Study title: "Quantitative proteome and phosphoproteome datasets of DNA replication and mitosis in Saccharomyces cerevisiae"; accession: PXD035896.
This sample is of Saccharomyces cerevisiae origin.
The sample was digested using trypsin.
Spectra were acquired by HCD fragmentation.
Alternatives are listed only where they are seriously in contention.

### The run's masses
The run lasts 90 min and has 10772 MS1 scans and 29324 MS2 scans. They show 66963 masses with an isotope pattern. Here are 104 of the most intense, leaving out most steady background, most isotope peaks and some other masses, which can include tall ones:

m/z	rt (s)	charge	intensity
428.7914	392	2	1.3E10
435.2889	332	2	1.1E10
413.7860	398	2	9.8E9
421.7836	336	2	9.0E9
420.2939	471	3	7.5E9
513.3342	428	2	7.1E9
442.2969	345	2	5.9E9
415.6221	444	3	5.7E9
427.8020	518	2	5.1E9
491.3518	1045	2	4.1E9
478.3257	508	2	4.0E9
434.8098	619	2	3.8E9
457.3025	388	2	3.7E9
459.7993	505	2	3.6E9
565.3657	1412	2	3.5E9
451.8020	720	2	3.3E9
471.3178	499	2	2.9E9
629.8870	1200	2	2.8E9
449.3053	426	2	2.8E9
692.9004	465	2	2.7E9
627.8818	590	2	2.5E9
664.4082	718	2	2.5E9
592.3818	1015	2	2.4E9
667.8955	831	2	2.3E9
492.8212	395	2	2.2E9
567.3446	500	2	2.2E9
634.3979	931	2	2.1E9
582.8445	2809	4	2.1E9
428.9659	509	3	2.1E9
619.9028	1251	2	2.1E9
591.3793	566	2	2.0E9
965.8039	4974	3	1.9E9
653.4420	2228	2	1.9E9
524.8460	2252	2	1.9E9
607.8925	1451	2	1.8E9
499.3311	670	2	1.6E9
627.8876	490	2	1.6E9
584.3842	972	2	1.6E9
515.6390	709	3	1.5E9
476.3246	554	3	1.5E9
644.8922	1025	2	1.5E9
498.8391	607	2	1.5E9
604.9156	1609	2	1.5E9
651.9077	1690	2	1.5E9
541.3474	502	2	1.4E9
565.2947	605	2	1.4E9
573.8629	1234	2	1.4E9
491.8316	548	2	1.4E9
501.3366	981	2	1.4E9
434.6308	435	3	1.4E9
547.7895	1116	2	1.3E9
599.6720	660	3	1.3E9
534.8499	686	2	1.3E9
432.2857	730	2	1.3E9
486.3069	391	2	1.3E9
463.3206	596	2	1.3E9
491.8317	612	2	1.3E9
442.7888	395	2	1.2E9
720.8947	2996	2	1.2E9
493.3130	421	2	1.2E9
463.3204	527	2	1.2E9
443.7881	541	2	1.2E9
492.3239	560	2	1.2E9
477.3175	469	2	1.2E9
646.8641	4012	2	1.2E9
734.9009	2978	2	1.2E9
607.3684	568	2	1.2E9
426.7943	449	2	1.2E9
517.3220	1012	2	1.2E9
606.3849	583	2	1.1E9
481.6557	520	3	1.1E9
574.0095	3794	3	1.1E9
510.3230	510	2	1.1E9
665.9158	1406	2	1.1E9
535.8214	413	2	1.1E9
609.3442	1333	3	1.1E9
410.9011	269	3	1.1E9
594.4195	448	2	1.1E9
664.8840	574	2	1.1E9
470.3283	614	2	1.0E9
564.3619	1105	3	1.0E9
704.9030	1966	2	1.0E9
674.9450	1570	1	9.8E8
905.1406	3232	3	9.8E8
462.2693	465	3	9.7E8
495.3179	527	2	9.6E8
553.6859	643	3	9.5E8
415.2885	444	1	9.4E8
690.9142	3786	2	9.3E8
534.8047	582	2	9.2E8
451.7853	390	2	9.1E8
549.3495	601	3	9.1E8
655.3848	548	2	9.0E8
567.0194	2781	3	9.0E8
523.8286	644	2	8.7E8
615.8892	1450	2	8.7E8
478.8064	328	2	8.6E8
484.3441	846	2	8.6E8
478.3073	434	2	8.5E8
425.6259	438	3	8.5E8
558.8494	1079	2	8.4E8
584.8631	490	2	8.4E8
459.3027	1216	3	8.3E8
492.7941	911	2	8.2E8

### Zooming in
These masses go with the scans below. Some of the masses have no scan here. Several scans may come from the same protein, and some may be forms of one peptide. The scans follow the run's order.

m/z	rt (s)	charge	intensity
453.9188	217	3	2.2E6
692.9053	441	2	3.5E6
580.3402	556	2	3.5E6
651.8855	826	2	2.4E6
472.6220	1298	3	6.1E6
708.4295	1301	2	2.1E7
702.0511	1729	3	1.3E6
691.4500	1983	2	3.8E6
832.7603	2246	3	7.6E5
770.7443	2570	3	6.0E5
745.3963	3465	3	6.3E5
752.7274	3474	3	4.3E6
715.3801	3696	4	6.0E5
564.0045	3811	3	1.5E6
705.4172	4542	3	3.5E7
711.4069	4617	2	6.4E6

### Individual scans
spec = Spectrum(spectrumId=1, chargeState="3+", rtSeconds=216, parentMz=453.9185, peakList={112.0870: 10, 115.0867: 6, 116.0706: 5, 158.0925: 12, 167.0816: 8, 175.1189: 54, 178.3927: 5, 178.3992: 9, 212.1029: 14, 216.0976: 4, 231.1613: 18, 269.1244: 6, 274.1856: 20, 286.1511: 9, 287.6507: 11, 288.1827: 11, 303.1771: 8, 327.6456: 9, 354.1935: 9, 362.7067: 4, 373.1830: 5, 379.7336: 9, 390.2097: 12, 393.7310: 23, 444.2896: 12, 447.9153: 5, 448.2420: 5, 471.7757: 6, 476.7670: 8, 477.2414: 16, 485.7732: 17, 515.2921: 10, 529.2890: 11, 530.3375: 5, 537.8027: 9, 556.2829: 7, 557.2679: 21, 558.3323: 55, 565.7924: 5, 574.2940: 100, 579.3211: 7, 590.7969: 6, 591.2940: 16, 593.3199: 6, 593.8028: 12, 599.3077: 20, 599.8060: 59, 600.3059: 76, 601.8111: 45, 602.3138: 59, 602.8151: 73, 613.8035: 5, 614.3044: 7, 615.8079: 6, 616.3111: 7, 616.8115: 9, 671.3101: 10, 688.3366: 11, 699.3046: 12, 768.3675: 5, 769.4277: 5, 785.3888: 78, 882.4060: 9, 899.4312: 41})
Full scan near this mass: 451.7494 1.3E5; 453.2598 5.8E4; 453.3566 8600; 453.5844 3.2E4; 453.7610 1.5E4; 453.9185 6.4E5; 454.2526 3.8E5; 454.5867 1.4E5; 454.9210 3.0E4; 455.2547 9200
Identified fragments: y1 175.1189, y2 303.1771, y3 390.2097, y4 477.2414, y5 574.2940, y5^2 287.6507, y6 688.3366, y7 785.3888, y8 899.4312, b1^2 231.1613, b2^2 288.1827, b4^2 393.7310, b6^2 485.7732, b7^2 529.2890, b8^2 593.3199, y1-NH3 158.0925, y2-NH3 286.1511, y3-NH3 373.1830, y5-H2O 556.2829, y5-NH3 557.2679, y6-NH3 671.3101, y7-NH3 768.3675, y8-NH3 882.4060, b2-NH3 558.3323, b4-NH3 769.4277, b6-H2O^2 476.7670, p-H2O^3 447.9153, p-NH3^3 448.2420, internal-NP 212.1029, internal-SQ 216.0976, immonium R-NH3 112.0870
Possible sequences:
* (+304.21)-RNPNPSSQR (confidence 99%)
Protein: DNA-directed RNA polymerase III subunit RPC5 (RPC37, P36121)

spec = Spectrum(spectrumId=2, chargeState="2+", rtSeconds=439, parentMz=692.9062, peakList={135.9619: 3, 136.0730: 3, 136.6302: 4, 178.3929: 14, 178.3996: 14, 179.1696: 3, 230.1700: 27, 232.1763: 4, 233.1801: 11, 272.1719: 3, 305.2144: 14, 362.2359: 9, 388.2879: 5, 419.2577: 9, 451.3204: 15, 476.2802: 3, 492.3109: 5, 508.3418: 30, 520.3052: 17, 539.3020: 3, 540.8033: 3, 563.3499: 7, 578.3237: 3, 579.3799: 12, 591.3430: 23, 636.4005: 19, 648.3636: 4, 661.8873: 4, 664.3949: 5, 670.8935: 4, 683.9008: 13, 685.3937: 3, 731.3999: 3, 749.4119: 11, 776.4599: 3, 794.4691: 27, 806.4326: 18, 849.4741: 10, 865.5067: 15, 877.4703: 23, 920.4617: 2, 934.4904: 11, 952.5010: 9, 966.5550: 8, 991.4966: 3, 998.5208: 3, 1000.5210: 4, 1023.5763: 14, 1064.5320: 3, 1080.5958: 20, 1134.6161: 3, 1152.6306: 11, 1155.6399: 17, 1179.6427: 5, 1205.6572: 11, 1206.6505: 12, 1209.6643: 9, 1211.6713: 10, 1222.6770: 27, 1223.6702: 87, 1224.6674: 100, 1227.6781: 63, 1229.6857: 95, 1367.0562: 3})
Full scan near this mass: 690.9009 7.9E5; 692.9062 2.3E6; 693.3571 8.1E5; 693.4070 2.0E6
Identified fragments: y1 451.3204, y2 508.3418, y3 579.3799, y4 636.4005, y6 794.4691, y7 865.5067, y8 966.5550, y9 1023.5763, b1 362.2359, b2 419.2577, b3 520.3052, b4 591.3430, b6 749.4119, b7 806.4326, b8 877.4703, b9 934.4904, y6-H2O 776.4599, b6-H2O 731.3999, a3 492.3109, a4 563.3499, a8 849.4741, p-H2O^2 683.9008, whole tag 305.2144
Possible sequences:
* (+304.21)-GGTATGGAGK(+304.21) (confidence 98%)
Protein: Eukaryotic translation initiation factor 3 subunit J (HCR1, Q05775)

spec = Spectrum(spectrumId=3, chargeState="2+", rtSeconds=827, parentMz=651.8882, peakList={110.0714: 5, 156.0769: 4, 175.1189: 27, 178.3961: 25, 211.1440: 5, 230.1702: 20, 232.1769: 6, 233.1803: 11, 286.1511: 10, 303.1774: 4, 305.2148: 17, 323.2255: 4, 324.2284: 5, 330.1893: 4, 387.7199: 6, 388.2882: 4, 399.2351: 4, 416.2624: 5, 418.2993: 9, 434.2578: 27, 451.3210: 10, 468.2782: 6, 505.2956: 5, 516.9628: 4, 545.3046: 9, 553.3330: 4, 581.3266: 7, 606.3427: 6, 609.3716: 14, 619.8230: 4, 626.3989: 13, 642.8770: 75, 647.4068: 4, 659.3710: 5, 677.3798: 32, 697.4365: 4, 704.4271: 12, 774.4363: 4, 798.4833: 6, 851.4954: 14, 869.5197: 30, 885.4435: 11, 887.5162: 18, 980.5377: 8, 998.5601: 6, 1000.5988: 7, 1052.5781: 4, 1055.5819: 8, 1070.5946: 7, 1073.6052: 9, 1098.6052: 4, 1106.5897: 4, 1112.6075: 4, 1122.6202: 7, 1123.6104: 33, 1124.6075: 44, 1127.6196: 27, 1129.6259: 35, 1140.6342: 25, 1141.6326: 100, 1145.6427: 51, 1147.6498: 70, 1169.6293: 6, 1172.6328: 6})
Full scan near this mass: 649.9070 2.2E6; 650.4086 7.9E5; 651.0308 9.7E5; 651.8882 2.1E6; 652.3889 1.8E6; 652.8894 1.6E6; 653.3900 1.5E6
Identified fragments: y1 175.1189, y2 303.1774, y3 416.2624, y5 626.3989, y6 697.4365, y7 798.4833, y8 869.5197, b1 434.2578, b2 505.2956, b3 606.3427, b4 677.3798, b5 774.4363, b6 887.5162, b7 1000.5988, y2-NH3 286.1511, y3-NH3 399.2351, y5-NH3 609.3716, b4-H2O 659.3710, internal-PLI 324.2284, whole tag 305.2148
Possible sequences:
* (+304.21)-EATAPLIQR (confidence 99%)
Protein: 26S proteasome regulatory subunit RPN8 (RPN8, Q08723)

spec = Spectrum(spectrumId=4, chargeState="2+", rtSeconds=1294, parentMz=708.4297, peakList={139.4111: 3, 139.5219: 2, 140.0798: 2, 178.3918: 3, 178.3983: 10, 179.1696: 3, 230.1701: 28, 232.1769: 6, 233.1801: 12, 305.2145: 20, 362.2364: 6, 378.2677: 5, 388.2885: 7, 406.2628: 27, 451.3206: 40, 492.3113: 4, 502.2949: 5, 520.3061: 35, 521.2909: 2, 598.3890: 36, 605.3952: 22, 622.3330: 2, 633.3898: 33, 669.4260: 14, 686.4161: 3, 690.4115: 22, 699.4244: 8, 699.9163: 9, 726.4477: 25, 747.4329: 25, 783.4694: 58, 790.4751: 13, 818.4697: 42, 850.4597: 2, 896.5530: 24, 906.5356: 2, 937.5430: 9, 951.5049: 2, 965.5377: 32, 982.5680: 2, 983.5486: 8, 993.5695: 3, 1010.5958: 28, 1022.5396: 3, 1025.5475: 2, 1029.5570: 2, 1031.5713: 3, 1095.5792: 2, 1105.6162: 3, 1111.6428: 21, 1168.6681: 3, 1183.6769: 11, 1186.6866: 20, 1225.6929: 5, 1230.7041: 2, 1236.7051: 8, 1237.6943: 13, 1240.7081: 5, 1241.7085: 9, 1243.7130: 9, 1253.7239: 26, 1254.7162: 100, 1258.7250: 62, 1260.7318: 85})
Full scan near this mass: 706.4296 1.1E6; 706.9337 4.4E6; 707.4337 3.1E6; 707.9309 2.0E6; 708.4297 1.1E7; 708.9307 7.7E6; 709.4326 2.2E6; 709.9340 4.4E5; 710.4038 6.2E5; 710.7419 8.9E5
Identified fragments: y1 451.3206, y2 598.3890, y3 669.4260, y4 726.4477, y5 783.4694, y6 896.5530, y7 1010.5958, b1 406.2628, b2 520.3061, b3 633.3898, b4 690.4115, b5 747.4329, b6 818.4697, b7 965.5377, y7-NH3 993.5695, b2-H2O 502.2949, a1 378.2677, a2 492.3113, a3 605.3952, a6 790.4751, a7 937.5430, p-H2O^2 699.4244, p-NH3^2 699.9163, whole tag 305.2145
Possible sequences:
* (+304.21)-TNLGGAFK(+304.21) (confidence 99%)
Protein: Eukaryotic translation initiation factor 3 subunit J (HCR1, Q05775)

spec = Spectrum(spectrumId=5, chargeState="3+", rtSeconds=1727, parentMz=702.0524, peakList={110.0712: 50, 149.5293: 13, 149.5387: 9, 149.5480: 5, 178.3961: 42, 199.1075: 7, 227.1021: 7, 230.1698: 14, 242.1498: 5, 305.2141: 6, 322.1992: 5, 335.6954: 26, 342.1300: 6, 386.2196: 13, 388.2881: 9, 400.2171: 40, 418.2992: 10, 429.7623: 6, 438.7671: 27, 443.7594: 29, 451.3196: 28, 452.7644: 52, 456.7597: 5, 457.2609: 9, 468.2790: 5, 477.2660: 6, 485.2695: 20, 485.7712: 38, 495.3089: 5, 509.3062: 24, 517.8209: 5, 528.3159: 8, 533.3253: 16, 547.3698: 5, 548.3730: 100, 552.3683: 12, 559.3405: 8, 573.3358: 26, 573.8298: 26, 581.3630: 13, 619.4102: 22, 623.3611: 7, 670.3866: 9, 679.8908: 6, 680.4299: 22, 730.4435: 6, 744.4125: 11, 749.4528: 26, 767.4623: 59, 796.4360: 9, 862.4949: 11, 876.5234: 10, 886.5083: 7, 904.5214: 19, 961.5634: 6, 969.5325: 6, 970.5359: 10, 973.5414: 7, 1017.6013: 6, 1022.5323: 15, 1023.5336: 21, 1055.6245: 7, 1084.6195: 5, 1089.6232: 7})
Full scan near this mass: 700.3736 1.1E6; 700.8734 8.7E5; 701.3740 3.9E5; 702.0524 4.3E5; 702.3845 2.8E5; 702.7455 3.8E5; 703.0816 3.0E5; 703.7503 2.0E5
Identified fragments: y1 451.3196, y2 552.3683, y4 796.4360, y6 1022.5323, b1 418.2992, b2 533.3253, b3 670.3866, b3^2 335.6954, b4^2 400.2171, b5^2 456.7597, b6 969.5325, b6^2 485.2695, internal-PED 342.1300, immonium H 110.0712, whole tag 305.2141
Possible sequences:
* (+304.21)-LDHELGIPEDETK(+304.21) (confidence 99%)
Protein: Isopentenyl-diphosphate delta-isomerase (IDI1, P15496)

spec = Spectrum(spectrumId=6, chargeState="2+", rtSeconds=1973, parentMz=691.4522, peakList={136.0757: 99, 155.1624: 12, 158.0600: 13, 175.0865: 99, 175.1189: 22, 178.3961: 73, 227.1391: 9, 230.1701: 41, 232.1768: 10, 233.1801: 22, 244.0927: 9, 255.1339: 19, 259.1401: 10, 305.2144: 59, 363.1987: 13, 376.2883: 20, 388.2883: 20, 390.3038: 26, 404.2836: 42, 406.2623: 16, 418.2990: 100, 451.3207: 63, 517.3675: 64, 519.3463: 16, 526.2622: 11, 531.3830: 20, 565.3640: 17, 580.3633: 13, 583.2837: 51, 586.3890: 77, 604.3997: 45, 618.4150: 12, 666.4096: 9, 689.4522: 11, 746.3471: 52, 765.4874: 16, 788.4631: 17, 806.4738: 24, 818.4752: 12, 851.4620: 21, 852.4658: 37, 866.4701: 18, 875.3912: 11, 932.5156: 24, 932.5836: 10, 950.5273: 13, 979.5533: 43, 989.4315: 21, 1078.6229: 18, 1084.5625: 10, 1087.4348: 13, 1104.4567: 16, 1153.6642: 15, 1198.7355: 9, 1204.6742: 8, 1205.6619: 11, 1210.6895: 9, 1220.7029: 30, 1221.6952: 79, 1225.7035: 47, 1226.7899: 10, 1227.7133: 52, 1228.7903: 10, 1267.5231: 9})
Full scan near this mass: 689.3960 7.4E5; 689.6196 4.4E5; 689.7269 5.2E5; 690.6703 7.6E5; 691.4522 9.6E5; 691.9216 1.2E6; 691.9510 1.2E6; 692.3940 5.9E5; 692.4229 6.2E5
Identified fragments: y1 451.3207, y2 580.3633, b1 406.2623, b2 519.3463, b3 618.4150, b4 689.4522, whole tag 305.2144
Possible sequences:
* (+304.21)-TLVALEK(+304.21) (confidence 85%)
Protein: DNA-directed RNA polymerase III subunit RPC5 (RPC37, P36121)

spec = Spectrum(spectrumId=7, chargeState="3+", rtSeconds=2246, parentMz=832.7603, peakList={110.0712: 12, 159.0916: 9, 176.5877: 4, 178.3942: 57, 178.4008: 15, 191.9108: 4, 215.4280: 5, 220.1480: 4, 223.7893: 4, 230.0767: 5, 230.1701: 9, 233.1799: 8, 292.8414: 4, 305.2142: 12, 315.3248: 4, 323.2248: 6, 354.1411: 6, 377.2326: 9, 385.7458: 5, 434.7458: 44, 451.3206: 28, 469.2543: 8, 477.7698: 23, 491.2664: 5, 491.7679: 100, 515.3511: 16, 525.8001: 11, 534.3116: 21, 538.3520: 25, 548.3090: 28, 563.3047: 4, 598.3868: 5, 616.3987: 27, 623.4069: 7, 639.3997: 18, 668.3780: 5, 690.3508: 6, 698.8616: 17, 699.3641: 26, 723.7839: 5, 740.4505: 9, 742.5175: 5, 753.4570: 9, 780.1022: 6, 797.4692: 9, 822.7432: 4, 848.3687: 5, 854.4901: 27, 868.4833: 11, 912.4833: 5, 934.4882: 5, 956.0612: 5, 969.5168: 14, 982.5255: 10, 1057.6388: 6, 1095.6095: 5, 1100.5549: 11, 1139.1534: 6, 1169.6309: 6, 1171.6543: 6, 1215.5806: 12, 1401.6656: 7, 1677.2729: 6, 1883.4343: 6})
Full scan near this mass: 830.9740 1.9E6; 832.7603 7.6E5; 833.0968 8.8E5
Identified fragments: y1 451.3206, y2 538.3520, y3 639.3997, y4 740.4505, y5 797.4692, y6 854.4901, y7 969.5168, y8 1100.5549, y9 1215.5806, y10 1401.6656, b2 515.3511, b3 616.3987, b4 753.4570, b4^2 377.2326, b5 868.4833, b5^2 434.7458, b6 982.5255, b6^2 491.7679, b7 1095.6095, b7^2 548.3090, b9^2 698.8616, b3-H2O 598.3868, b9-NH3^2 690.3508, internal-DN 230.0767, internal-THD 354.1411, immonium H 110.0712, immonium W 159.0916, whole tag 305.2142, b9^2 M+1 699.3641
Possible sequences:
* (+304.21)-PLTHDNIWDMDGGTTSK(+304.21) (confidence 99%)
Protein: Protein SMY2 (SMY2, P32909)

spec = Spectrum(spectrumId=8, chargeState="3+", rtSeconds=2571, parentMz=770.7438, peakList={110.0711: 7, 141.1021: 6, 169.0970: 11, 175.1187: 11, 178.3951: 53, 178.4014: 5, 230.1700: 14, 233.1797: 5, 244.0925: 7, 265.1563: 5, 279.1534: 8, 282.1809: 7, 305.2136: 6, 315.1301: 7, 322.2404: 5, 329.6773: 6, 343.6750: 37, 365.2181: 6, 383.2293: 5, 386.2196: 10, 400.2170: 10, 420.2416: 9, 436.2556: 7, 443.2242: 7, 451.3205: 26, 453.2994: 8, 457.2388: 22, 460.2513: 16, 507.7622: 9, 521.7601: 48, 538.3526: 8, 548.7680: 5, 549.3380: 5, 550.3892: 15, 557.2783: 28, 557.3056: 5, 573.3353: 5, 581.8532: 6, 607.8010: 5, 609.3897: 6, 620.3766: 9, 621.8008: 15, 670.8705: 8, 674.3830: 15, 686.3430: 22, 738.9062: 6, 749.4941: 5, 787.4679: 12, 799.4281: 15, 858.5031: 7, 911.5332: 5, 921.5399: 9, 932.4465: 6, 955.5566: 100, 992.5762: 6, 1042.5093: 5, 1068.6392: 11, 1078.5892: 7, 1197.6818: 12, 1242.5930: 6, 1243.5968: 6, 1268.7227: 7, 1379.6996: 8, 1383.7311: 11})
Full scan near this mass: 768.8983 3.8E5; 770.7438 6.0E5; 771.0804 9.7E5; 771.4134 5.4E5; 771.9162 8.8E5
Identified fragments: y1 175.1187, y4 460.2513, y5 573.3353, y6 674.3830, y7 787.4679, y8 858.5031, y9 955.5566, y10 1068.6392, y11 1197.6818, y12 1268.7227, b1 420.2416, b2 557.3056, b2^2 279.1534, b3 686.3430, b3^2 343.6750, b4 799.4281, b4^2 400.2170, b5^2 457.2388, b6 1042.5093, b6^2 521.7601, b7^2 557.2783, b8 1242.5930, b8^2 621.8008, y4-NH3 443.2242, b7-NH3^2 548.7680, internal-PA-CO 141.1021, internal-PA 169.0970, internal-NE 244.0925, internal-LPA 282.1809, internal-NEA 315.1301, internal-PALT 383.2293, immonium H 110.0711, whole tag 305.2136, b8 M+1 1243.5968
Possible sequences:
* (+304.21)-DHEINEAELPALTLPTSR (confidence 99%)
Protein: ATP-dependent RNA helicase HCA4 (HCA4, P20448) (or a close relative)

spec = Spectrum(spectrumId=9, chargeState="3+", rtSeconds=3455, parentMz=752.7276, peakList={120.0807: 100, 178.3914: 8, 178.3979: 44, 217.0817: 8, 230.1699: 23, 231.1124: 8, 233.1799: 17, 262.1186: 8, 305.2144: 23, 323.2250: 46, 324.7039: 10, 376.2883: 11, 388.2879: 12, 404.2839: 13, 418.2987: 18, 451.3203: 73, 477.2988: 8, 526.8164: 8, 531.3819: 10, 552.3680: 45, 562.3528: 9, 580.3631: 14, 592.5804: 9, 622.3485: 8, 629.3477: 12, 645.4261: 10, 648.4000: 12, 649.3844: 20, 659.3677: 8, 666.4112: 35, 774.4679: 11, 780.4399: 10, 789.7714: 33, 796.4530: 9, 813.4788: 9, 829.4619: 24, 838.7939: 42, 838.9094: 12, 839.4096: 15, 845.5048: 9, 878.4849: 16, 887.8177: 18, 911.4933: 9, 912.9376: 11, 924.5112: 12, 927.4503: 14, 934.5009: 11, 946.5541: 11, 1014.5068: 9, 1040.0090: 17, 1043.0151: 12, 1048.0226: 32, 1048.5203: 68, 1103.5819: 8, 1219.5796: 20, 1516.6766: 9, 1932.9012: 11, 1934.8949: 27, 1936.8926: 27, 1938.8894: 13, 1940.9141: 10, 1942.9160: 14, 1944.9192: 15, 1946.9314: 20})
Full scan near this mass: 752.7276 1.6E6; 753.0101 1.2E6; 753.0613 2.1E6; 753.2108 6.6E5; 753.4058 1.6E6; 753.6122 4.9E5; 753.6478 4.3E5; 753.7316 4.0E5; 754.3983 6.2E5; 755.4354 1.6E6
Identified fragments: y1 451.3203, y2 580.3631, y7 1219.5796, b1 404.2839, b6 924.5112, y2-H2O 562.3528, a1 376.2883, immonium F 120.0807, whole tag 305.2144
Possible sequences:
* (+304.21)-VTNSFALPFEEDEK(+304.21) plus a sodium ion in place of a proton (+21.982 Da), site not determined (confidence 40%)
Protein: 26S proteasome regulatory subunit RPN8 (RPN8, Q08723), if the peptide is right

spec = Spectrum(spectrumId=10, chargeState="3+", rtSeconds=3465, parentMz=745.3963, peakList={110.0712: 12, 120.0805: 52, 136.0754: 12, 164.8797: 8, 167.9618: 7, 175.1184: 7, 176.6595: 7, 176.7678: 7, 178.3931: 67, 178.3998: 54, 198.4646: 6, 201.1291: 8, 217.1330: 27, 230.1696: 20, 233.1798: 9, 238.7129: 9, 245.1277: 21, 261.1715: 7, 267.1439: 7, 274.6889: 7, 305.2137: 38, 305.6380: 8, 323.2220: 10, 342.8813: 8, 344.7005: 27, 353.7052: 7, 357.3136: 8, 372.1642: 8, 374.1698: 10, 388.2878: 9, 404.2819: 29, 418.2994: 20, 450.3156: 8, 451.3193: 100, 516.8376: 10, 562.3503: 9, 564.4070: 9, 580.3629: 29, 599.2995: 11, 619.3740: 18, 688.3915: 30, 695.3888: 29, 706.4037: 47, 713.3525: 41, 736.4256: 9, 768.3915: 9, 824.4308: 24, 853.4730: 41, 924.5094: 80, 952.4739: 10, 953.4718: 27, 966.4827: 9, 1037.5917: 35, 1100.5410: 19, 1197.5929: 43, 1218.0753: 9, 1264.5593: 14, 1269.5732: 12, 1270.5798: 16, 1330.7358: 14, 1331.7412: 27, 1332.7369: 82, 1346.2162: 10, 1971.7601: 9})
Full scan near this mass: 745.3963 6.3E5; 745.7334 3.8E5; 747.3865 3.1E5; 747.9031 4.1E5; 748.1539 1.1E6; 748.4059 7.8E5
Identified fragments: y1 451.3193, y2 580.3629, y3 695.3888, y4 824.4308, y5 953.4718, y6 1100.5410, y7 1197.5929, y7^2 599.2995, b1 404.2819, b3 619.3740, b4 706.4037, b5 853.4730, b6 924.5094, b7 1037.5917, y2-H2O 562.3503, b4-H2O 688.3915, internal-PF-CO 217.1330, internal-PF 245.1277, internal-PFE 374.1698, immonium F 120.0805, whole tag 305.2137
Possible sequences:
* (+304.21)-VTNSFALPFEEDEK(+304.21) (confidence 99%)
Protein: 26S proteasome regulatory subunit RPN8 (RPN8, Q08723)

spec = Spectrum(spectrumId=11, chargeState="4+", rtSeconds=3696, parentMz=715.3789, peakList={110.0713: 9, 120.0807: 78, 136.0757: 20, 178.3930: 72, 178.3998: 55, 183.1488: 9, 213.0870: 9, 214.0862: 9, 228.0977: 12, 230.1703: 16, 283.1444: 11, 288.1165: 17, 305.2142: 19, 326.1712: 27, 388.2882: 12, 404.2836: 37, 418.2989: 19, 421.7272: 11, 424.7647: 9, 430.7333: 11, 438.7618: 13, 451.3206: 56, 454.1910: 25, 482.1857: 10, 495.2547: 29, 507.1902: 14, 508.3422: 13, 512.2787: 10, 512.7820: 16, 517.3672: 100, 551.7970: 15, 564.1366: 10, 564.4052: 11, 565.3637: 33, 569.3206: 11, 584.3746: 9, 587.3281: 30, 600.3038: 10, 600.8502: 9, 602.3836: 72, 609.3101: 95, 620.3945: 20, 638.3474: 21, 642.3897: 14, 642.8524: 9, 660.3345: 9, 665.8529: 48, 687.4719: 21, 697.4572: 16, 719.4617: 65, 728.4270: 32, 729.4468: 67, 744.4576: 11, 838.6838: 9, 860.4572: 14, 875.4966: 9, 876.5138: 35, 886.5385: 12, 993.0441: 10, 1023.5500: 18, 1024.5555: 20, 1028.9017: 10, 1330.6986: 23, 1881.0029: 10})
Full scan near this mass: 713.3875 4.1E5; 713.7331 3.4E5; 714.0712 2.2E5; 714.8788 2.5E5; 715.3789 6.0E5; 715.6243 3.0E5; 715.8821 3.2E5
Identified fragments: y1 451.3206, y2 565.3637, y3 728.4270, y4 875.4966, b3 642.3897, b4 860.4572, b4^2 430.7333, b5^2 495.2547, b6^2 551.7970, b7^2 609.3101, b8 1330.6986, b8^2 665.8529, b4-H2O^2 421.7272, b7-H2O^2 600.3038, internal-DIP 326.1712, immonium H 110.0713, immonium F 120.0807, immonium Y 136.0757, whole tag 305.2142
Possible sequences:
* (+304.21)-SHLW(+31.99)EIDIPLDEQAFYNK(+304.21) (confidence 90%)
Protein: DNA-directed RNA polymerase III subunit RPC5 (RPC37, P36121)

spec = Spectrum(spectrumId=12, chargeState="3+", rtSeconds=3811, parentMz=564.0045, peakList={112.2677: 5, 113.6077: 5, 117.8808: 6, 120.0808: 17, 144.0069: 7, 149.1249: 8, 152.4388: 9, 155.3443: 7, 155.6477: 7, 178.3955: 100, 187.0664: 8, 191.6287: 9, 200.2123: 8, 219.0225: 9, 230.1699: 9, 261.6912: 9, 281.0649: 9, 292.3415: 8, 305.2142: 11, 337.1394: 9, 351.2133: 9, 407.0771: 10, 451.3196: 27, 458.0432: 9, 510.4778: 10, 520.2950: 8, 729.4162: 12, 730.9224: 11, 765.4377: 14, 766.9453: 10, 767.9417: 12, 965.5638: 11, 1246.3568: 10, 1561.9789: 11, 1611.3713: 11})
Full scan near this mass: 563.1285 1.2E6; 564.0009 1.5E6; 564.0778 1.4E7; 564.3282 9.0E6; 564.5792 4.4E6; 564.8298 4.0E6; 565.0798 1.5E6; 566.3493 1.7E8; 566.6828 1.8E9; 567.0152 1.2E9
Identified fragments: none made
Possible sequences: unknown

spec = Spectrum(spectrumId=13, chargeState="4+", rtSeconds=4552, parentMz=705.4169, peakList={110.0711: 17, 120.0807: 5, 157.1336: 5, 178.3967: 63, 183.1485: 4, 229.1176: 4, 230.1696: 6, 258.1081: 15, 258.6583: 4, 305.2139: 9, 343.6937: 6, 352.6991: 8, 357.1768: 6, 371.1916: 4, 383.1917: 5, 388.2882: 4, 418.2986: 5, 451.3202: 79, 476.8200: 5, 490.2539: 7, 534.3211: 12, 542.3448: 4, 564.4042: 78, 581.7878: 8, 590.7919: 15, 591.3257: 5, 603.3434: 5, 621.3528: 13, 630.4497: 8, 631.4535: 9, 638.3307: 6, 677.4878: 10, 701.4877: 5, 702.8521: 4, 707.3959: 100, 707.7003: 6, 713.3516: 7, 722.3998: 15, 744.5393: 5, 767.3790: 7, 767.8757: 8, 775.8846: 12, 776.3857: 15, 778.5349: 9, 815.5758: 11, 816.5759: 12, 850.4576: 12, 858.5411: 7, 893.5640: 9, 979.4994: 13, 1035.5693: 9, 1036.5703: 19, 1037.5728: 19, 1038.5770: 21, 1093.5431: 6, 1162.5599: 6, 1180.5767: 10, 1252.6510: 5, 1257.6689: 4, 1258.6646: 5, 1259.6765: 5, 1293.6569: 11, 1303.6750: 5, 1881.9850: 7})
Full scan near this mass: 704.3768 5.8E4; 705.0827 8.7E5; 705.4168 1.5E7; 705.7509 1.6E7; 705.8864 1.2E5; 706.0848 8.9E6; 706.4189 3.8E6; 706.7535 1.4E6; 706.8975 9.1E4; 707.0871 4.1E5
Identified fragments: none made
Possible sequences: not identified

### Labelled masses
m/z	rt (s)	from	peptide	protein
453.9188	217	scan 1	(+304.21)-RNPNPSSQR	RPC37
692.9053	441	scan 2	(+304.21)-GGTATGGAGK(+304.21)	HCR1
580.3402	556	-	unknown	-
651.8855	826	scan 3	(+304.21)-EATAPLIQR	RPN8
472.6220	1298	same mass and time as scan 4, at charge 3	(+304.21)-TNLGGAFK(+304.21)	HCR1
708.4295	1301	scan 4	(+304.21)-TNLGGAFK(+304.21)	HCR1
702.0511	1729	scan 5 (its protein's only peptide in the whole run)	(+304.21)-LDHELGIPEDETK(+304.21)	IDI1 (rests on one peptide)
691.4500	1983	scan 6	(+304.21)-TLVALEK(+304.21)	RPC37
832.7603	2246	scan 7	(+304.21)-PLTHDNIWDMDGGTTSK(+304.21)	SMY2
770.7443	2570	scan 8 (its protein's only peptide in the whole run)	(+304.21)-DHEINEAELPALTLPTSR	HCA4 (or a close relative) (rests on one peptide)
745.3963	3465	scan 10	(+304.21)-VTNSFALPFEEDEK(+304.21)	RPN8
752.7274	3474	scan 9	(+304.21)-VTNSFALPFEEDEK(+304.21) with a sodium ion in place of a proton (+21.982 Da); the site is not settled (only a guess)	RPN8, if the peptide is right
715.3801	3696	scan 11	(+304.21)-SHLW(+31.99)EIDIPLDEQAFYNK(+304.21)	RPC37
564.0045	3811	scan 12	unknown	-
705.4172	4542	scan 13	unknown	-
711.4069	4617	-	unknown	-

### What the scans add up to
- Scans 1, 6 and 11: 3 peptides of DNA-directed RNA polymerase III subunit RPC5 (RPC37, P36121). These scans cover residues 116-133, 200-208 and 267-273 of its 282 residues.
- Scans 2 and 4: 2 peptides of Eukaryotic translation initiation factor 3 subunit J (HCR1, Q05775). These scans cover residues 221-230 and 237-244 of its 265 residues.
- Scans 3 and 10: 2 peptides of 26S proteasome regulatory subunit RPN8 (RPN8, Q08723). These scans cover residues 48-61 and 325-333 of its 338 residues. Scan 9 may belong here too.